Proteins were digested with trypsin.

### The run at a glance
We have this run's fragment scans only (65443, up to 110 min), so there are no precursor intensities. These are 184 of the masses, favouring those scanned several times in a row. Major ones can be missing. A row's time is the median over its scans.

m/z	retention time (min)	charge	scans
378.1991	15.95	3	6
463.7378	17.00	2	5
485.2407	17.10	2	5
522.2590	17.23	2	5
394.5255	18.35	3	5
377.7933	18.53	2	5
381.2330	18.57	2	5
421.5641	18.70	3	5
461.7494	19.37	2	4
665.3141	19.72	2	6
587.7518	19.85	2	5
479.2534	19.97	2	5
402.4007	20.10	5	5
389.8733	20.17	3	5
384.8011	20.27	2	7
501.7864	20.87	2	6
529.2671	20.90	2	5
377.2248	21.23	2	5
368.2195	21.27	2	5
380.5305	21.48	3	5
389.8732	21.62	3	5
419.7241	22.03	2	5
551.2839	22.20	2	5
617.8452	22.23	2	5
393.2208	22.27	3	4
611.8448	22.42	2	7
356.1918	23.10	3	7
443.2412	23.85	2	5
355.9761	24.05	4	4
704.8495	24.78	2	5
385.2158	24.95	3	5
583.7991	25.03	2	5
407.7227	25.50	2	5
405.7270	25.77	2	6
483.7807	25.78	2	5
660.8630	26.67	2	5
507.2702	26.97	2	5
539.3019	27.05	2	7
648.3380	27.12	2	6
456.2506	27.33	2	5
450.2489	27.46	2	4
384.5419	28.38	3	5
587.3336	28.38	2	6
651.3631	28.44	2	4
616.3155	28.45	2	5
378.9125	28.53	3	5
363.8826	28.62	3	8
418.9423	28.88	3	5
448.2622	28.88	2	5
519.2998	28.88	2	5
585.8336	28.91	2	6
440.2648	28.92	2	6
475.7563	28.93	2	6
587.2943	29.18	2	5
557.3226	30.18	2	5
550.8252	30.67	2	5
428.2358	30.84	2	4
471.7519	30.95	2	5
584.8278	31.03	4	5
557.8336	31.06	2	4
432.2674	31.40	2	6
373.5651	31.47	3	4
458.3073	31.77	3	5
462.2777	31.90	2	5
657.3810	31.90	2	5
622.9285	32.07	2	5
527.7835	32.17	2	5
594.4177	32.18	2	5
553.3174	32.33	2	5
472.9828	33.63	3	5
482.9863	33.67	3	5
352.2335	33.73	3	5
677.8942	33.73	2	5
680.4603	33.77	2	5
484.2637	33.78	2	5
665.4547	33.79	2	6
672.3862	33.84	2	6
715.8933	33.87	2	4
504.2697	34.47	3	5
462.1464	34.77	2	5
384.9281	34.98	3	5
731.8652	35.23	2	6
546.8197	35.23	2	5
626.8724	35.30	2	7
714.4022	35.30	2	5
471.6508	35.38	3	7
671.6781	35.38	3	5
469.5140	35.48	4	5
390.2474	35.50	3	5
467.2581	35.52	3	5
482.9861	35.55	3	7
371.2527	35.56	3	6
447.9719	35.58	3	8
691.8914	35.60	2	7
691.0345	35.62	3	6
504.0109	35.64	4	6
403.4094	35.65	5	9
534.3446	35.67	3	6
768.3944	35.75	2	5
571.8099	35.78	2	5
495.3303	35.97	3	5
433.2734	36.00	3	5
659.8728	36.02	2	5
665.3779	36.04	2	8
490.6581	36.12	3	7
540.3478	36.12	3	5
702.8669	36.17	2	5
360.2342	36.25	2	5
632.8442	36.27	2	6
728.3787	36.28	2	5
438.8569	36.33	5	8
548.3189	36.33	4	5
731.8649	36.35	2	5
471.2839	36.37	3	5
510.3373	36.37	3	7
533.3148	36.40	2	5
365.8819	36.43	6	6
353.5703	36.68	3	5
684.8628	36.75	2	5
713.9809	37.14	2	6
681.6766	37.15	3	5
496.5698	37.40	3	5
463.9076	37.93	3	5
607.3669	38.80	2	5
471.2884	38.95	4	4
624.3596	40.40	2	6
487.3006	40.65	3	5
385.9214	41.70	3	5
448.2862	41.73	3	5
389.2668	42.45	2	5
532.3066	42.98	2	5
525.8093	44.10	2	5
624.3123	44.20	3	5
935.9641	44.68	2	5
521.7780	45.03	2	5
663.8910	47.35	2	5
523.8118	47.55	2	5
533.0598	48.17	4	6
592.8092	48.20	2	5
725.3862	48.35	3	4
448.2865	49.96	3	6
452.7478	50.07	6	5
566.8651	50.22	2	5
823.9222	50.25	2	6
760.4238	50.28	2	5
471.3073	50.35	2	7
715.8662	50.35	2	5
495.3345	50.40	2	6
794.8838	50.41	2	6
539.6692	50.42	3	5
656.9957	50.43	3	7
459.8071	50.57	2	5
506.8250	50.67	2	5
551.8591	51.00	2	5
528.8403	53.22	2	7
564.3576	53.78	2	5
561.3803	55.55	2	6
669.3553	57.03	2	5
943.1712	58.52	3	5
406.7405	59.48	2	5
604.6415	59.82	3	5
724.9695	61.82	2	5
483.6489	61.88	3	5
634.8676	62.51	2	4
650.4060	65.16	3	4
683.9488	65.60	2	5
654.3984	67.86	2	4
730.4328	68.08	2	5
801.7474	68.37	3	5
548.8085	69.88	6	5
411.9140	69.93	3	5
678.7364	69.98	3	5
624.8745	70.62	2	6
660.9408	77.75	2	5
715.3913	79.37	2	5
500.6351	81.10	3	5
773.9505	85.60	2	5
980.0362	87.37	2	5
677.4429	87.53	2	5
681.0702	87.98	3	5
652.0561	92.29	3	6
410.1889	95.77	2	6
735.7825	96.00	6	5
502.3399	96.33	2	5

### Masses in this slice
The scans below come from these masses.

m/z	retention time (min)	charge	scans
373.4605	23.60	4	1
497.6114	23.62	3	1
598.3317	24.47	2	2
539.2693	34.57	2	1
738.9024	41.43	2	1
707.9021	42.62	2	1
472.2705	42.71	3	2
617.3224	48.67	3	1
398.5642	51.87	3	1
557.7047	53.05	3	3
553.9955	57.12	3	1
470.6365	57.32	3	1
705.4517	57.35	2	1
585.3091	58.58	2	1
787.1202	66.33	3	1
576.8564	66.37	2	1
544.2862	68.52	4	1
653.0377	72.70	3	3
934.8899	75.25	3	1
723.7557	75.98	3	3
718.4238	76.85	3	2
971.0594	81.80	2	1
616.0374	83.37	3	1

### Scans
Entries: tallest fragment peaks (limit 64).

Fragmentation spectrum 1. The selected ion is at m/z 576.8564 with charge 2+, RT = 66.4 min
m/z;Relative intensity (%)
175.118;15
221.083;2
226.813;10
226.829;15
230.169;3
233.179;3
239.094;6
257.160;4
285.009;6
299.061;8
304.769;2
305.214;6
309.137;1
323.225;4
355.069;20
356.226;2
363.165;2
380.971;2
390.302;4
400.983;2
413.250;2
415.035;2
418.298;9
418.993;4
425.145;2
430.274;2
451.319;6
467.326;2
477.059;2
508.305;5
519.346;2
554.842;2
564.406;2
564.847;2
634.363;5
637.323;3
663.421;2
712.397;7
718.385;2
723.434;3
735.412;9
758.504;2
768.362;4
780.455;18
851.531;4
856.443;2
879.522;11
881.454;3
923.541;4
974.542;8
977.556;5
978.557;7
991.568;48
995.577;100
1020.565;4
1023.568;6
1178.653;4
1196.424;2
Match: (tmtpro)-ITGFGVVR, confident
Fragment assignments:
| m/z | ion |
|---|---|
| 175.118 | y1 |
| 257.160 | y2-NH3 |
| 305.214 | cleaved tag |
| 356.226 | y3-NH3 |
| 363.165 | int. TGFG |
| 390.302 | a1 |
| 413.250 | y4-NH3 |
| 418.298 | b1 |
| 430.274 | y4 |
| 519.346 | b2 |
| 634.363 | y6 |
| 718.385 | y7-NH3 |
| 723.434 | b4 |
| 735.412 | y7 |
| 780.455 | b5 |
| 851.531 | a6 |
| 879.522 | b6 |

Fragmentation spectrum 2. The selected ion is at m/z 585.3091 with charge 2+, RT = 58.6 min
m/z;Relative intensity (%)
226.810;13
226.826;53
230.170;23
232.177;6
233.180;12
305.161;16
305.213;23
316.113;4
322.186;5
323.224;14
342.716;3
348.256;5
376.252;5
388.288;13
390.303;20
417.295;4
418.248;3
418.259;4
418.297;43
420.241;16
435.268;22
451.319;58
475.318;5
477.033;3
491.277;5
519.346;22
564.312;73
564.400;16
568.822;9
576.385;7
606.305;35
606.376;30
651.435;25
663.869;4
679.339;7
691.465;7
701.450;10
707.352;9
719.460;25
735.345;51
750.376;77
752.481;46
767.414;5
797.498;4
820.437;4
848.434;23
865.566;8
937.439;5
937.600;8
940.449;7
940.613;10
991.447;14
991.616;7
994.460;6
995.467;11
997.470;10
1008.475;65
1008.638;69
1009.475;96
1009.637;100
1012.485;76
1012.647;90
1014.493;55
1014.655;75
Match: no peptide assigned

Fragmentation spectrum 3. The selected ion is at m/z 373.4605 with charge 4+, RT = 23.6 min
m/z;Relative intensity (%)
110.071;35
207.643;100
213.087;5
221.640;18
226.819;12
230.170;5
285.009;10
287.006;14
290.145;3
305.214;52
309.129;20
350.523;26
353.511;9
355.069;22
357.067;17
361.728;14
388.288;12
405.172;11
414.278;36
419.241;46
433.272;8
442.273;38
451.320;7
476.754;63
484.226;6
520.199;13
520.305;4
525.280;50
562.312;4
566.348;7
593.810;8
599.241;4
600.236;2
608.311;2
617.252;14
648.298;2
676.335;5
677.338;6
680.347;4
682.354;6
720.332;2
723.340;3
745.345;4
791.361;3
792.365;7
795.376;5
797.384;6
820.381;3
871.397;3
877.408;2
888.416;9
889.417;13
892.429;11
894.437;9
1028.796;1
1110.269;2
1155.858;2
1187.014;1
Match: (tmtpro)-HPDDRDK(tmtpro), confident
Fragment assignments:
| m/z | ion |
|---|---|
| 110.071 | immonium H |
| 213.087 | int. PD |
| 221.640 | b1 2+ |
| 305.214 | cleaved tag |
| 350.523 | y6 3+ |
| 361.728 | y3 2+ |
| 414.278 | a1 |
| 419.241 | y4 2+ |
| 442.273 | b1 |
| 451.320 | y1 |
| 476.754 | y5 2+ |
| 525.280 | y6 2+ |
| 566.348 | y2 |
| 599.241 | int. PDDRD |

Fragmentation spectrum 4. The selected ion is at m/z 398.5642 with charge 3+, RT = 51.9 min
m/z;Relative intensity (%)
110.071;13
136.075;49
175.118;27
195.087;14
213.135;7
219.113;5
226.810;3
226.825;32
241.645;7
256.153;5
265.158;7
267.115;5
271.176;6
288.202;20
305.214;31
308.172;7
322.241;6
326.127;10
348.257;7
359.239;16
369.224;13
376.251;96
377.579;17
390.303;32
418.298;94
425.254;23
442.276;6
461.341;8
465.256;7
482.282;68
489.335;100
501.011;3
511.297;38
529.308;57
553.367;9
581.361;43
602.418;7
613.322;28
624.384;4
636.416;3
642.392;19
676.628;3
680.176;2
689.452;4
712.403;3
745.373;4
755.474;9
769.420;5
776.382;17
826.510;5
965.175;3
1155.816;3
Match: (tmtpro)-IYMGHLR, confident
Fragment assignments:
| m/z | ion |
|---|---|
| 110.071 | immonium H |
| 136.075 | immonium Y |
| 175.118 | y1 |
| 195.087 | int. GH |
| 213.135 | y3 2+ |
| 241.645 | y4 2+ |
| 271.176 | y2-NH3 |
| 288.202 | y2 |
| 305.214 | cleaved tag |
| 308.172 | int. GHL |
| 326.127 | int. MGH |
| 390.303 | a1 |
| 418.298 | b1 |
| 465.256 | y4-NH3 |
| 482.282 | y4 |
| 553.367 | a2 |
| 581.361 | b2 |
| 613.322 | y5 |
| 712.403 | b3 |
| 769.420 | b4 |
| 776.382 | y6 |

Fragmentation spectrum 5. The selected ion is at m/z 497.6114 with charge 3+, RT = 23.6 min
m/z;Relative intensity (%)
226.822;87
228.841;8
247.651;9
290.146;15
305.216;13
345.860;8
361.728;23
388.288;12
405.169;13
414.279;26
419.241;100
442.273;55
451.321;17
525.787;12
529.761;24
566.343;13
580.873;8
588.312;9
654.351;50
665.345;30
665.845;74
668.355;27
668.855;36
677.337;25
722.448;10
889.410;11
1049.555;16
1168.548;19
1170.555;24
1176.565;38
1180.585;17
The same neutral mass as scan 3, in a different charge state and at about the same time. The peaks in common include that scan's b1, y1, y2, y3 2+ and y4 2+.
Match: (tmtpro)-HPDDRDK(tmtpro), confident
Fragment assignments:
| m/z | ion |
|---|---|
| 305.216 | cleaved tag |
| 361.728 | y3 2+ |
| 414.279 | a1 |
| 419.241 | y4 2+ |
| 442.273 | b1 |
| 451.321 | y1 |
| 566.343 | y2 |
| 654.351 | b3 |
| 722.448 | y3 |
| 1049.555 | y6 |

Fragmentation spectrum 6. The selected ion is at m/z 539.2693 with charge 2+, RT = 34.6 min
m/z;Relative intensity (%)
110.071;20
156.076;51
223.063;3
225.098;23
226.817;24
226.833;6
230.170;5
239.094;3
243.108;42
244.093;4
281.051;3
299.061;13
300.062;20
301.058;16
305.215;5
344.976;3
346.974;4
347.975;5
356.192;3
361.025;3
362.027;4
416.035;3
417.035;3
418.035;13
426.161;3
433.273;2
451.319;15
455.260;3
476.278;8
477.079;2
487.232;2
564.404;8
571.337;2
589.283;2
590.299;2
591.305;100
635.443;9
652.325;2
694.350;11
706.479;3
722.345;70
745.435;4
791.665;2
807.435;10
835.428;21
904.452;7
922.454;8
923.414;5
Match: (tmtpro)-GNDMISH, probable
Fragment assignments:
| m/z | ion |
|---|---|
| 110.071 | immonium H |
| 156.076 | y1 |
| 225.098 | y2-H2O |
| 243.108 | y2 |
| 305.215 | cleaved tag |
| 356.192 | y3 |
| 476.278 | b2 |
| 487.232 | y4 |
| 591.305 | b3 |
| 694.350 | a4 |
| 722.345 | b4 |
| 807.435 | a5 |
| 835.428 | b5 |
| 904.452 | b6-H2O |
| 922.454 | b6 |

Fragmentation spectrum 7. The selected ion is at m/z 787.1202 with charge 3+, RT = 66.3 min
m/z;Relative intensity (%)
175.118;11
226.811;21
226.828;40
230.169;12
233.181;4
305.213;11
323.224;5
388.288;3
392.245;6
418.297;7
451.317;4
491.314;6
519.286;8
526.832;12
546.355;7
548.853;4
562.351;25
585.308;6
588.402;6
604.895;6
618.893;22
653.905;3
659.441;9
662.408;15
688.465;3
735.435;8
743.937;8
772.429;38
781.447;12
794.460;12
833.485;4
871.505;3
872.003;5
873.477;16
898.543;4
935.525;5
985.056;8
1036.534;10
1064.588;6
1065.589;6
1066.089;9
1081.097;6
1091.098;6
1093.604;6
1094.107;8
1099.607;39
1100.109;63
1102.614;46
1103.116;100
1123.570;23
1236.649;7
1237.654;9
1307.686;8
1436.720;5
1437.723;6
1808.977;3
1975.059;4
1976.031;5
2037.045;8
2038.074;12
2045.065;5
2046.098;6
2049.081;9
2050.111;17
Match: (tmtpro)-SVK(tmtpro)EALSYTPGVSVGTR, confident
Fragment assignments:
| m/z | ion |
|---|---|
| 175.118 | y1 |
| 305.213 | cleaved tag |
| 392.245 | b1 |
| 491.314 | b2 |
| 519.286 | y5 |
| 526.832 | b4 2+ |
| 562.351 | b5 2+ |
| 618.893 | b6 2+ |
| 662.408 | b7 2+ |
| 735.435 | b8-NH3 2+ |
| 743.937 | b8 2+ |
| 772.429 | y8 |
| 781.447 | precursor-NH3 3+ |
| 794.460 | b9 2+ |
| 871.505 | b11 2+ |
| 872.003 | b11 2+ iso1 |
| 873.477 | y9 |
| 1036.534 | y10 |
| 1123.570 | y11 |
| 1236.649 | y12 |
| 1237.654 | y12 iso1 |
| 1307.686 | y13 |
| 1436.720 | y14 |
| 1437.723 | y14 iso1 |

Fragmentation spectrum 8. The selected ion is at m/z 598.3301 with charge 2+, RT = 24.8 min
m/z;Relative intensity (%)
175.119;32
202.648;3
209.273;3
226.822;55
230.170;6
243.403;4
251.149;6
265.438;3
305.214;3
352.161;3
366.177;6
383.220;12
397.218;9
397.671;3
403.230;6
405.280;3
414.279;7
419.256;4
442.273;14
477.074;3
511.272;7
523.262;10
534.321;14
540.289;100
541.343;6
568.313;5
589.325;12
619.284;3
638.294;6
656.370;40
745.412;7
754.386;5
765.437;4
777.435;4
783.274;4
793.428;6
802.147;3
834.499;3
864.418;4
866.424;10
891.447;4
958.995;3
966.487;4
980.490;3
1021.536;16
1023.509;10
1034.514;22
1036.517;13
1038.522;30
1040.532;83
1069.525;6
Match: (tmtpro)-HVDHLDR, probable
Fragment assignments:
| m/z | ion |
|---|---|
| 175.119 | y1 |
| 251.149 | int. HL |
| 305.214 | cleaved tag |
| 352.161 | int. VDH |
| 366.177 | int. DHL |
| 397.218 | b4 2+ |
| 403.230 | y3 |
| 414.279 | a1 |
| 442.273 | b1 |
| 511.272 | b6 2+ |
| 523.262 | y4-NH3 |
| 540.289 | y4 |
| 541.343 | b2 |
| 589.325 | precursor-H2O 2+ |
| 638.294 | y5-NH3 |
| 656.370 | b3 |
| 754.386 | y6 |
| 765.437 | a4 |
| 793.428 | b4 |
| 1021.536 | b6 |

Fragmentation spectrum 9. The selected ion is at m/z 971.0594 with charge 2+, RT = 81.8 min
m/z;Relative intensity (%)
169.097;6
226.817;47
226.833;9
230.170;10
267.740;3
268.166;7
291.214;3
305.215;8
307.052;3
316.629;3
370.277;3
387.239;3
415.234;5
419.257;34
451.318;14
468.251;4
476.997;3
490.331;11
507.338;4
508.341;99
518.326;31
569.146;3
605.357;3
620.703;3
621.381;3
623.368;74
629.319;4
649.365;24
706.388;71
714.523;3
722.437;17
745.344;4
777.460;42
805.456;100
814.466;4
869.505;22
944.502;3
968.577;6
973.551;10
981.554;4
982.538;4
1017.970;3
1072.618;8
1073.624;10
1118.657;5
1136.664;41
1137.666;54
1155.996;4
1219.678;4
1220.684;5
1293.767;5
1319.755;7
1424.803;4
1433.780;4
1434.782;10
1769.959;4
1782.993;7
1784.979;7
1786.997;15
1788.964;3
Match: (tmtpro)-NVMGVPAVFVN(deam)GK(tmtpro), confident
Fragment assignments:
| m/z | ion |
|---|---|
| 169.097 | int. PA |
| 268.166 | int. VPA |
| 305.215 | cleaved tag |
| 415.234 | int. PAVF |
| 419.257 | b1 |
| 451.318 | y1 |
| 490.331 | a2 |
| 508.341 | y2 |
| 518.326 | b2 |
| 605.357 | y3-H2O |
| 623.368 | y3 |
| 649.365 | b3 |
| 706.388 | b4 |
| 722.437 | y4 |
| 777.460 | a5 |
| 805.456 | b5 |
| 869.505 | y5 |
| 968.577 | y6 |
| 973.551 | b7 |
| 1072.618 | b8 |
| 1073.624 | b8 iso1 |
| 1136.664 | y8 |
| 1137.666 | y8 iso1 |
| 1219.678 | b9 |
| 1220.684 | b9 iso1 |
| 1433.780 | b11 |

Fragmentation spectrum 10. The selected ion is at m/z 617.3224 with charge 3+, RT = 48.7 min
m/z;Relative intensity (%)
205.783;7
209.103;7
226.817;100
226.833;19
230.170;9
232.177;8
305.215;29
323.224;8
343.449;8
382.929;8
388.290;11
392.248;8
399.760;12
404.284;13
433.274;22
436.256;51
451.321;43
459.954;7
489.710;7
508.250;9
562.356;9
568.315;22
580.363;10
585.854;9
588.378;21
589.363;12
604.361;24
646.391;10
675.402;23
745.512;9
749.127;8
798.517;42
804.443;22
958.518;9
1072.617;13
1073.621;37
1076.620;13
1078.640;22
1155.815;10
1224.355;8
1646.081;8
Match: (tmtpro)-VAEAEM(ox)ATM(ox)EK(tmtpro), confident
Fragment assignments:
| m/z | ion |
|---|---|
| 305.215 | cleaved tag |
| 404.284 | b1 |
| 451.321 | y1 |
| 562.356 | y2-H2O |
| 580.363 | y2 |
| 604.361 | b3 |
| 675.402 | b4 |
| 804.443 | b5 |
| 958.518 | b7-CH4SO |

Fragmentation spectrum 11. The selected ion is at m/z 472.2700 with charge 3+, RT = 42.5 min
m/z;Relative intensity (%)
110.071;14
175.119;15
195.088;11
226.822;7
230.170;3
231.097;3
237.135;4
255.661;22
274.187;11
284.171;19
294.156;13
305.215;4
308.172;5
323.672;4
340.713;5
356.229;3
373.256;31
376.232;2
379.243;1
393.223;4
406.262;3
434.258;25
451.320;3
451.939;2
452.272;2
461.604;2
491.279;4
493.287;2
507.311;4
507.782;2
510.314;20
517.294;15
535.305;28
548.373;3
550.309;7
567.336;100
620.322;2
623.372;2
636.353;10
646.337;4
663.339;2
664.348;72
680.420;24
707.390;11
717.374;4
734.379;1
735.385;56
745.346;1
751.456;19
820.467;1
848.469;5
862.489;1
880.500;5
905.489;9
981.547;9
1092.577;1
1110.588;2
Match: (tmtpro)-ETEAIGHVVR, confident
Fragment assignments:
| m/z | ion |
|---|---|
| 110.071 | immonium H |
| 175.119 | y1 |
| 195.088 | int. GH |
| 231.097 | int. TE |
| 237.135 | int. HV |
| 255.661 | y4 2+ |
| 274.187 | y2 |
| 284.171 | y5 2+ |
| 294.156 | int. GHV |
| 305.215 | cleaved tag |
| 308.172 | int. IGH |
| 340.713 | y6 2+ |
| 356.229 | y3-NH3 |
| 373.256 | y3 |
| 376.232 | y7 2+ |
| 393.223 | int. GHVV |
| 406.262 | a1 |
| 434.258 | b1 |
| 491.279 | y9 2+ |
| 493.287 | y4-NH3 |
| 507.311 | a2 |
| 510.314 | y4 |
| 517.294 | b2-H2O |
| 535.305 | b2 |
| 550.309 | y5-NH3 |
| 567.336 | y5 |
| 636.353 | a3 |
| 646.337 | b3-H2O |
| 664.348 | b3 |
| 680.420 | y6 |
| 707.390 | a4 |
| 717.374 | b4-H2O |
| 735.385 | b4 |
| 751.456 | y7 |
| 848.469 | b5 |
| 862.489 | y8-H2O |
| 880.500 | y8 |
| 905.489 | b6 |
| 981.547 | y9 |

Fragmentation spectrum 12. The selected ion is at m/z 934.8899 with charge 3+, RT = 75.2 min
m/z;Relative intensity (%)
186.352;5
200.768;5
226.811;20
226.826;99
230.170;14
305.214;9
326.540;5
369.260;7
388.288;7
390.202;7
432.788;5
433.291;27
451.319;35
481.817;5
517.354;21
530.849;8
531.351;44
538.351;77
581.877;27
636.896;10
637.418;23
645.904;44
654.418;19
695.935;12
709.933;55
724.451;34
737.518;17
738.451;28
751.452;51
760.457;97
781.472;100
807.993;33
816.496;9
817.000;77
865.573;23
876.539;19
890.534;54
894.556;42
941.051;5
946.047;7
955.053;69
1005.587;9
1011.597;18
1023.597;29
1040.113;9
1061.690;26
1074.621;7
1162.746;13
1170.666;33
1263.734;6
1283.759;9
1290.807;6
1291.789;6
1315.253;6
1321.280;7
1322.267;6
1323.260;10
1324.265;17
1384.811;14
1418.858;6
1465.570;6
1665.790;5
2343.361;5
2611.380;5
Match: (tmtpro)-K(tmtpro)QPVTQQTLFELGSVSK(tmtpro), confident
Fragment assignments:
| m/z | ion |
|---|---|
| 305.214 | cleaved tag |
| 369.260 | b1 2+ |
| 390.202 | int. LFE |
| 433.291 | b2 2+ |
| 451.319 | y1 |
| 481.817 | b3 2+ |
| 531.351 | b4 2+ |
| 538.351 | y2 |
| 581.877 | b5 2+ |
| 636.896 | b6-H2O 2+ |
| 637.418 | y3 |
| 645.904 | b6 2+ |
| 709.933 | b7 2+ |
| 724.451 | y4 |
| 737.518 | b1 |
| 751.452 | b8-H2O 2+ |
| 760.457 | b8 2+ |
| 781.472 | y5 |
| 807.993 | b9-H2O 2+ |
| 817.000 | b9 2+ |
| 865.573 | b2 |
| 876.539 | y6-H2O |
| 890.534 | b10 2+ |
| 894.556 | y6 |
| 946.047 | b11-H2O 2+ |
| 955.053 | b11 2+ |
| 1005.587 | y7-H2O |
| 1011.597 | b12 2+ |
| 1023.597 | y7 |
| 1040.113 | b13 2+ |
| 1061.690 | b4 |
| 1074.621 | b14-H2O 2+ |
| 1162.746 | b5 |
| 1170.666 | y8 |
| 1283.759 | y9 |
| 1290.807 | b6 |
| 1418.858 | b7 |

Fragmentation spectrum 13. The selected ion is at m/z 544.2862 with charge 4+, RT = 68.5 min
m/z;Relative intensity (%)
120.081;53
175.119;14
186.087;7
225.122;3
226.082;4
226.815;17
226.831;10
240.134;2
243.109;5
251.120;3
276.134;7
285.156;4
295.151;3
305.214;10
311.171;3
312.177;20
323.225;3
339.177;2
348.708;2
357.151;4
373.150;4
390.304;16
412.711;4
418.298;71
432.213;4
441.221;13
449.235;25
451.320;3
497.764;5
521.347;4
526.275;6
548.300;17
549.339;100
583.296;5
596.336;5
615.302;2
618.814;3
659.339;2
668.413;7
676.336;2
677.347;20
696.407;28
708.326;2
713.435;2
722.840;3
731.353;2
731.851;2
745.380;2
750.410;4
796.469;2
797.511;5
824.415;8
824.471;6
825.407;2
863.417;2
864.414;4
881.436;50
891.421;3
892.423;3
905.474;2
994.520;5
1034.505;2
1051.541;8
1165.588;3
Match: (tmtpro)-IMFQNANGLGFEVHHR, confident
Fragment assignments:
| m/z | ion |
|---|---|
| 120.081 | immonium F |
| 175.119 | y1 |
| 186.087 | int. NA |
| 225.122 | y3 2+ |
| 243.109 | int. QN |
| 276.134 | int. FQ |
| 285.156 | int. NGL |
| 295.151 | y2-NH3 |
| 305.214 | cleaved tag |
| 312.177 | y2 |
| 339.177 | y5 2+ |
| 357.151 | int. NANG |
| 390.304 | a1 |
| 412.711 | y6 2+ |
| 418.298 | b1 |
| 432.213 | y3-NH3 |
| 441.221 | y7 2+ |
| 449.235 | y3 |
| 497.764 | y8 2+ |
| 521.347 | a2 |
| 526.275 | y9 2+ |
| 548.300 | y4 |
| 549.339 | b2 |
| 583.296 | y10 2+ |
| 618.814 | y11 2+ |
| 659.339 | y5-H2O |
| 668.413 | a3 |
| 677.347 | y5 |
| 696.407 | b3 |
| 731.353 | y13-NH3 2+ |
| 731.851 | y13-NH3 2+ iso1 |
| 796.469 | a4 |
| 824.415 | y6 |
| 824.471 | b4 |
| 864.414 | y7-NH3 |
| 881.436 | y7 |
| 994.520 | y8 |
| 1051.541 | y9 |
| 1165.588 | y10 |

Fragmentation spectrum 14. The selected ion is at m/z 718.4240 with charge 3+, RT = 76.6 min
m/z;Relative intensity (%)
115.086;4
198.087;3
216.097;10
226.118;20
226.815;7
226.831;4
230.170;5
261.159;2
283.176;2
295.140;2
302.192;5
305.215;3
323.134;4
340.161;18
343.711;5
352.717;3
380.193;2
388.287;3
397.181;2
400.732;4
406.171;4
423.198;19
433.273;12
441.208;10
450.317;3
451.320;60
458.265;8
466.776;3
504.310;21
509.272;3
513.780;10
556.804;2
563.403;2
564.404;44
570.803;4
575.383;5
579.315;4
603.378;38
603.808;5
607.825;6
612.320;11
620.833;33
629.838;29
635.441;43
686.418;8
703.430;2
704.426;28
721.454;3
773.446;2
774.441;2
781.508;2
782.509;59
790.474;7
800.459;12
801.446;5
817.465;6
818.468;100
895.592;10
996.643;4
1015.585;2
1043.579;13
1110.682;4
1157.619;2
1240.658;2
Match: (tmtpro)-QAVTNPQNTLFAIK(tmtpro), confident
Fragment assignments:
| m/z | ion |
|---|---|
| 198.087 | int. TN-H2O |
| 216.097 | int. TN |
| 226.118 | int. PQ |
| 261.159 | int. LF |
| 305.215 | cleaved tag |
| 340.161 | int. NPQ |
| 433.273 | b1 |
| 441.208 | int. TNPQ |
| 451.320 | y1 |
| 504.310 | b2 |
| 564.404 | y2 |
| 575.383 | a3 |
| 603.378 | b3 |
| 635.441 | y3 |
| 686.418 | b4-H2O |
| 704.426 | b4 |
| 782.509 | y4 |
| 790.474 | a5 |
| 800.459 | b5-H2O |
| 801.446 | b5-NH3 |
| 818.468 | b5 |
| 895.592 | y5 |
| 996.643 | y6 |
| 1015.585 | a7 |
| 1043.579 | b7 |
| 1110.682 | y7 |
| 1157.619 | b8 |
| 1240.658 | b9-H2O |

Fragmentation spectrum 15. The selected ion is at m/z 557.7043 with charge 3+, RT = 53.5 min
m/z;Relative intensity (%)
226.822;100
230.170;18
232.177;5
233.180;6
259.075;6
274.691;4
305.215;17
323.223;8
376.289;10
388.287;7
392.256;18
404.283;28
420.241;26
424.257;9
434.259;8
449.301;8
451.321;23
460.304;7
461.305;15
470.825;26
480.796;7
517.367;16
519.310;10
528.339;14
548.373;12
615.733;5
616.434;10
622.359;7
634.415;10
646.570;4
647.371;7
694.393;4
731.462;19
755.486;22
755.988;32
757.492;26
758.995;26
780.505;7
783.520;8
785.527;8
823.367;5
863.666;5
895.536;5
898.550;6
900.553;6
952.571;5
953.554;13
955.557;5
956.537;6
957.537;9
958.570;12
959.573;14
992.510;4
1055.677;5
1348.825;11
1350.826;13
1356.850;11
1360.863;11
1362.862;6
Match: (tmtpro)-VLVN(deam)GK(tmtpro)K(tmtpro), confident
Fragment assignments:
| m/z | ion |
|---|---|
| 305.215 | cleaved tag |
| 376.289 | a1 |
| 404.283 | b1 |
| 451.321 | y1 |
| 470.825 | y3 2+ |
| 517.367 | b2 |
| 528.339 | y4 2+ |
| 616.434 | b3 |
| 634.415 | y6 2+ |
| 731.462 | b4 |
| 1055.677 | y4 |

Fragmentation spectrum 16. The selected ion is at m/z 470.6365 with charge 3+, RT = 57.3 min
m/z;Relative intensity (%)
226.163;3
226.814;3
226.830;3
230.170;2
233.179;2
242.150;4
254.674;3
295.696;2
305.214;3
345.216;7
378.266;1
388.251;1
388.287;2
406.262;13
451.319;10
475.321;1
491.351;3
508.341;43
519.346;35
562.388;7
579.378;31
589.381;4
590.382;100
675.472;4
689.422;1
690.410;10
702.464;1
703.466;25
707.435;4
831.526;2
Match: (tmtpro)-TLALQAGK(tmtpro), confident
Fragment assignments:
| m/z | ion |
|---|---|
| 226.163 | y1 2+ |
| 242.150 | int. LQ |
| 254.674 | y2 2+ |
| 305.214 | cleaved tag |
| 378.266 | a1 |
| 406.262 | b1 |
| 451.319 | y1 |
| 491.351 | a2 |
| 508.341 | y2 |
| 519.346 | b2 |
| 562.388 | a3 |
| 579.378 | y3 |
| 590.382 | b3 |
| 675.472 | a4 |
| 689.422 | y4-H2O |
| 690.410 | y4-NH3 |
| 703.466 | b4 |
| 707.435 | y4 |
| 831.526 | b5 |

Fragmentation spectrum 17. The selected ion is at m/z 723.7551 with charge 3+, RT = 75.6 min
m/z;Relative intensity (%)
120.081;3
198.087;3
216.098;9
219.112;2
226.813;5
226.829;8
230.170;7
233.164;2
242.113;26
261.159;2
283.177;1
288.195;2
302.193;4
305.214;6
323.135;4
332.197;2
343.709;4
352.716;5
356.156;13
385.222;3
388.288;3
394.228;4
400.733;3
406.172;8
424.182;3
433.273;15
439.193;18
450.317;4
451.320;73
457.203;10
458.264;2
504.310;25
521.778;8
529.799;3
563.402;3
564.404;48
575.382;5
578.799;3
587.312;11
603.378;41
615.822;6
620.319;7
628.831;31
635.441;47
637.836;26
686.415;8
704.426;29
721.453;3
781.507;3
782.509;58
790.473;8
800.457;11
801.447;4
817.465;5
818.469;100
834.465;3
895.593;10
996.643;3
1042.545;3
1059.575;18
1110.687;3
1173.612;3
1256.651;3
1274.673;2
Relative to scan 14, this peptide measures about 15.99 Da heavier. Recurring here: that scan's b5, y1, y2, y3, y4, y5, y6 and y7. Moved by the same mass: that scan's b7 to 1059.575, b8 to 1173.612.
Match: (tmtpro)-QAVTNP(ox)QNTLFAIK(tmtpro), likely
Fragment assignments:
| m/z | ion |
|---|---|
| 120.081 | immonium F |
| 198.087 | int. TN-H2O |
| 216.098 | int. TN |
| 219.112 | int. FA |
| 233.164 | int. LF-CO |
| 242.113 | int. P(ox)Q |
| 261.159 | int. LF |
| 305.214 | cleaved tag |
| 332.197 | int. LFA |
| 356.156 | int. NP(ox)Q |
| 433.273 | b1 |
| 451.320 | y1 |
| 457.203 | int. TNP(ox)Q |
| 504.310 | b2 |
| 564.404 | y2 |
| 575.382 | a3 |
| 603.378 | b3 |
| 635.441 | y3 |
| 686.415 | b4-H2O |
| 704.426 | b4 |
| 782.509 | y4 |
| 790.473 | a5 |
| 800.457 | b5-H2O |
| 801.447 | b5-NH3 |
| 818.469 | b5 |
| 895.593 | y5 |
| 996.643 | y6 |
| 1042.545 | b7-NH3 |
| 1059.575 | b7 |
| 1110.687 | y7 |
| 1173.612 | b8 |
| 1256.651 | b9-H2O |
| 1274.673 | b9 |

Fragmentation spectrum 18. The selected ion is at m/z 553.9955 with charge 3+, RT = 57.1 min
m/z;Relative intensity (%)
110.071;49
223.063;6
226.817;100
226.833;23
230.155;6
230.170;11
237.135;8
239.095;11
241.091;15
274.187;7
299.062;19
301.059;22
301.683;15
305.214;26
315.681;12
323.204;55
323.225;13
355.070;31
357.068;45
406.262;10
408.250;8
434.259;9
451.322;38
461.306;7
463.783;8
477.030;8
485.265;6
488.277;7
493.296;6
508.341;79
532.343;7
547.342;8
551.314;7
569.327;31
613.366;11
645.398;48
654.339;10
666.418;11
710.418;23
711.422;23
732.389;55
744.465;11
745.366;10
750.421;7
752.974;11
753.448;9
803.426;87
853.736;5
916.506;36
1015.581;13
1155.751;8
Match: (tmtpro)-TYYAIVHGK(tmtpro), confident
Fragment assignments:
| m/z | ion |
|---|---|
| 110.071 | immonium H |
| 237.135 | int. VH |
| 305.214 | cleaved tag |
| 323.204 | y3 2+ |
| 406.262 | b1 |
| 451.322 | y1 |
| 508.341 | y2 |
| 551.314 | b2-H2O |
| 569.327 | b2 |
| 645.398 | y3 |
| 732.389 | b3 |
| 744.465 | y4 |
| 803.426 | b4 |
| 916.506 | b5 |
| 1015.581 | b6 |

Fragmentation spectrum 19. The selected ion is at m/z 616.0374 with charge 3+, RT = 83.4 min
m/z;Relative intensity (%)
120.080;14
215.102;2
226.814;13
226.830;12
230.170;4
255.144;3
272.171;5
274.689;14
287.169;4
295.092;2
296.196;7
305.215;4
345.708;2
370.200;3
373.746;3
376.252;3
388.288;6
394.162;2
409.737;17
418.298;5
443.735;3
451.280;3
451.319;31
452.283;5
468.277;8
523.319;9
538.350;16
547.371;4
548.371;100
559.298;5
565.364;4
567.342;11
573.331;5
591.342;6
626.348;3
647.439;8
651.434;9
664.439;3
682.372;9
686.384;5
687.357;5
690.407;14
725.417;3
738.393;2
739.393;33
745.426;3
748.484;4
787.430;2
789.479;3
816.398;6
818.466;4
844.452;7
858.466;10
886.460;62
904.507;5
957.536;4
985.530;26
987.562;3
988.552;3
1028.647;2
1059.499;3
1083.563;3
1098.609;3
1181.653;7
Match: (tmtpro)-YVDGFVLTVPK(tmtpro), confident
Fragment assignments:
| m/z | ion |
|---|---|
| 120.080 | immonium F |
| 215.102 | int. VD |
| 274.689 | y2 2+ |
| 305.215 | cleaved tag |
| 451.319 | y1 |
| 468.277 | b1 |
| 548.371 | y2 |
| 567.342 | b2 |
| 647.439 | y3 |
| 682.372 | b3 |
| 739.393 | b4 |
| 748.484 | y4 |
| 858.466 | a5 |
| 886.460 | b5 |
| 957.536 | a6 |
| 985.530 | b6 |
| 1098.609 | b7 |
| 1181.653 | b8-H2O |
Probable co-eluting peptide: (tmtpro)-FAYTGWEQWTPR (3+, m/z 615.98): y2 272.171, b2 523.319, y4 559.298, b3 686.384, y5 687.357, b4 787.430, y6 816.398, b5 844.452, y8 1059.499

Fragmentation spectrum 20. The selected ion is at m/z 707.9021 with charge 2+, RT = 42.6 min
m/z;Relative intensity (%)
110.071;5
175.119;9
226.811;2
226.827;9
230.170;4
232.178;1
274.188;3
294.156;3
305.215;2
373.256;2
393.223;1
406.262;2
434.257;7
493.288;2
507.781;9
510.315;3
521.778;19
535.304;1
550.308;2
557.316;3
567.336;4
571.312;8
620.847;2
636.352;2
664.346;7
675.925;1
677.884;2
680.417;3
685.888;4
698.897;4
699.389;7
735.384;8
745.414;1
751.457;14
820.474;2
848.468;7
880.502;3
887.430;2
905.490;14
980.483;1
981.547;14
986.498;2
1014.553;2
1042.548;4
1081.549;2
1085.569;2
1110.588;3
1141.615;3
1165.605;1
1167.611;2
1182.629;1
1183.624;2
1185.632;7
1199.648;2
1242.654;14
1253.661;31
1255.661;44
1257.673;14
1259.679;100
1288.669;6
The same neutral mass as scan 11, in a different charge state and at about the same time. Shared peaks include that scan's y2, y3, y4, y5, y6, y7, y8 and y9.
Match: (tmtpro)-ETEAIGHVVR, confident
Fragment assignments:
| m/z | ion |
|---|---|
| 110.071 | immonium H |
| 175.119 | y1 |
| 274.188 | y2 |
| 294.156 | int. GHV |
| 305.215 | cleaved tag |
| 373.256 | y3 |
| 393.223 | int. GHVV |
| 406.262 | a1 |
| 434.257 | b1 |
| 493.288 | y4-NH3 |
| 510.315 | y4 |
| 521.778 | b7 2+ |
| 535.304 | b2 |
| 550.308 | y5-NH3 |
| 567.336 | y5 |
| 571.312 | b8 2+ |
| 620.847 | b9 2+ |
| 636.352 | a3 |
| 664.346 | b3 |
| 680.417 | y6 |
| 698.897 | precursor-H2O 2+ |
| 699.389 | precursor-NH3 2+ |
| 735.384 | b4 |
| 751.457 | y7 |
| 820.474 | a5 |
| 848.468 | b5 |
| 880.502 | y8 |
| 905.490 | b6 |
| 981.547 | y9 |
| 1014.553 | a7 |
| 1042.548 | b7 |
| 1141.615 | b8 |

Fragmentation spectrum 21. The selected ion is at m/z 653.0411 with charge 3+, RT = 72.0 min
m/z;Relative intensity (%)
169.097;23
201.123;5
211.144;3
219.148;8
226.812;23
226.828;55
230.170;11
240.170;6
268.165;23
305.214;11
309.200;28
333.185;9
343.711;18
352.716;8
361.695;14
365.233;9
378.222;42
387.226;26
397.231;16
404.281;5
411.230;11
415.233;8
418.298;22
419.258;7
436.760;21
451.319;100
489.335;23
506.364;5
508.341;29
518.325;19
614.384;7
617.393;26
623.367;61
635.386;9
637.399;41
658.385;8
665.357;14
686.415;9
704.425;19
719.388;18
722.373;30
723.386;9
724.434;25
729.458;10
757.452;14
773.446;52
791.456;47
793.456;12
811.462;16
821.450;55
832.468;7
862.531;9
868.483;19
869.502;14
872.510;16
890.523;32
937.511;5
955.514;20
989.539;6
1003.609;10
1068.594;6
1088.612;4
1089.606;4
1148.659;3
Against scan 9, the neutral mass is about 16.00 Da heavier. Shared peaks include that scan's b1, b2, y1, y2, y3 and y5. Moved by the same mass: that scan's b3 to 665.357, b5 to 821.450, b7 to 989.539, b8 to 1088.612.
Match: (tmtpro)-NVM(ox)GVPAVFVN(deam)GK(tmtpro), probable
Fragment assignments:
| m/z | ion |
|---|---|
| 268.165 | int. VPA |
| 305.214 | cleaved tag |
| 415.233 | int. PAVF |
| 419.258 | b1 |
| 451.319 | y1 |
| 508.341 | y2 |
| 518.325 | b2 |
| 623.367 | y3 |
| 658.385 | b4-CH4SO |
| 665.357 | b3 |
| 704.425 | y4-H2O |
| 757.452 | b5-CH4SO |
| 793.456 | a5 |
| 821.450 | b5 |
| 869.502 | y5 |
| 989.539 | b7 |
| 1088.612 | b8 |
| 1089.606 | b8 iso1 |

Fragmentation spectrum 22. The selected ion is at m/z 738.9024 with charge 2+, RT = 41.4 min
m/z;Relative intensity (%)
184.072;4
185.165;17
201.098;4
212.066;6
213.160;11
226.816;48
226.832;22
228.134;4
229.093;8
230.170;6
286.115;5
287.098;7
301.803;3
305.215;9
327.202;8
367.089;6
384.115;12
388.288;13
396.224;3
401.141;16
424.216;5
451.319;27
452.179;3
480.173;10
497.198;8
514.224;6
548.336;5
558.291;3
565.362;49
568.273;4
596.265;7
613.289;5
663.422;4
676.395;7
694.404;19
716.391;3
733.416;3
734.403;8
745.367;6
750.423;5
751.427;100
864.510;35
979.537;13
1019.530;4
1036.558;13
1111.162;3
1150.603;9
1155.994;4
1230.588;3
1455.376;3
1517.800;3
Match: VLNNGDLGENK(tmtpro), confident
Fragment assignments:
| m/z | ion |
|---|---|
| 185.165 | a2 |
| 201.098 | int. NN-CO |
| 213.160 | b2 |
| 228.134 | int. LN |
| 229.093 | int. NN |
| 286.115 | int. NNG |
| 287.098 | int. NGD |
| 305.215 | cleaved tag |
| 327.202 | b3 |
| 401.141 | int. NNGD |
| 424.216 | b4-NH3 |
| 451.319 | y1 |
| 548.336 | y2-NH3 |
| 565.362 | y2 |
| 596.265 | b6-NH3 |
| 613.289 | b6 |
| 676.395 | y3-H2O |
| 694.404 | y3 |
| 733.416 | y4-H2O |
| 734.403 | y4-NH3 |
| 751.427 | y4 |
| 864.510 | y5 |
| 979.537 | y6 |
| 1019.530 | y7-NH3 |
| 1036.558 | y7 |
| 1150.603 | y8 |

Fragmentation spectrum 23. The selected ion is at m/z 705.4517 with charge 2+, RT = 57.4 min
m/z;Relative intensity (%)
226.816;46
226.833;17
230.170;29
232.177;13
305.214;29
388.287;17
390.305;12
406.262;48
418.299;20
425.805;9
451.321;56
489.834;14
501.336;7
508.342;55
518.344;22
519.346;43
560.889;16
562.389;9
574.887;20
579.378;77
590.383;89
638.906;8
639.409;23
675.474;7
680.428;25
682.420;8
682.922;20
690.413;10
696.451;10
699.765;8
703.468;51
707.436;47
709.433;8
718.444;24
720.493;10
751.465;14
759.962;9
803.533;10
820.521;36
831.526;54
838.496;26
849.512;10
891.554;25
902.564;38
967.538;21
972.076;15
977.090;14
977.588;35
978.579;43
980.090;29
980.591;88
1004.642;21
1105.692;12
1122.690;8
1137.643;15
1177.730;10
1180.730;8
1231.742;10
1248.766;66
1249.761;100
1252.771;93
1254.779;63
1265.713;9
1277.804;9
The same neutral mass as scan 16, in a different charge state and at about the same time. The peaks in common include scan 16's b2, b3, b4, b5, y1, y2, y3 and y4.
Match: (tmtpro)-TLALQAGK(tmtpro), confident
Fragment assignments:
| m/z | ion |
|---|---|
| 305.214 | cleaved tag |
| 406.262 | b1 |
| 451.321 | y1 |
| 501.336 | b2-H2O |
| 508.342 | y2 |
| 519.346 | b2 |
| 562.389 | a3 |
| 579.378 | y3 |
| 590.383 | b3 |
| 675.474 | a4 |
| 690.413 | y4-NH3 |
| 696.451 | precursor-H2O 2+ |
| 703.468 | b4 |
| 707.436 | y4 |
| 803.533 | a5 |
| 820.521 | y5 |
| 831.526 | b5 |
| 891.554 | y6 |
| 902.564 | b6 |
| 1004.642 | y7 |
Probable co-eluting peptide: (tmtpro)-LK(tmtpro)QGIESATQK(tmtpro) (3+, m/z 705.77): y3 680.428, y4 751.465, y5 838.496, y6 967.538, y8 1137.643, b6 1277.804

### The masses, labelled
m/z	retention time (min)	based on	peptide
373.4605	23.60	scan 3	(tmtpro)-HPDDRDK(tmtpro)
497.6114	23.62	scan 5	(tmtpro)-HPDDRDK(tmtpro)
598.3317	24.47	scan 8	(tmtpro)-HVDHLDR
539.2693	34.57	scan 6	(tmtpro)-GNDMISH
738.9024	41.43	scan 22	VLNNGDLGENK(tmtpro)
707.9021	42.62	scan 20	(tmtpro)-ETEAIGHVVR
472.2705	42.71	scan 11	(tmtpro)-ETEAIGHVVR
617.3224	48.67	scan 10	(tmtpro)-VAEAEM(ox)ATM(ox)EK(tmtpro)
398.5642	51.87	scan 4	(tmtpro)-IYMGHLR
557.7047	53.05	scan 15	(tmtpro)-VLVN(deam)GK(tmtpro)K(tmtpro)
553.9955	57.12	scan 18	(tmtpro)-TYYAIVHGK(tmtpro)
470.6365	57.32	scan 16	(tmtpro)-TLALQAGK(tmtpro)
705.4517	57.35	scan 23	(tmtpro)-TLALQAGK(tmtpro)
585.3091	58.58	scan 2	unknown
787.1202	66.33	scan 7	(tmtpro)-SVK(tmtpro)EALSYTPGVSVGTR
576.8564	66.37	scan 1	(tmtpro)-ITGFGVVR
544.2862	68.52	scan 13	(tmtpro)-IMFQNANGLGFEVHHR
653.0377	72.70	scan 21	(tmtpro)-NVM(ox)GVPAVFVN(deam)GK(tmtpro)
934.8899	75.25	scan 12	(tmtpro)-K(tmtpro)QPVTQQTLFELGSVSK(tmtpro)
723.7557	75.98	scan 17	(tmtpro)-QAVTNP(ox)QNTLFAIK(tmtpro) (uncertain)
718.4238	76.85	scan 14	(tmtpro)-QAVTNPQNTLFAIK(tmtpro)
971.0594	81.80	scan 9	(tmtpro)-NVMGVPAVFVN(deam)GK(tmtpro)
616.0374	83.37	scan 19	(tmtpro)-YVDGFVLTVPK(tmtpro)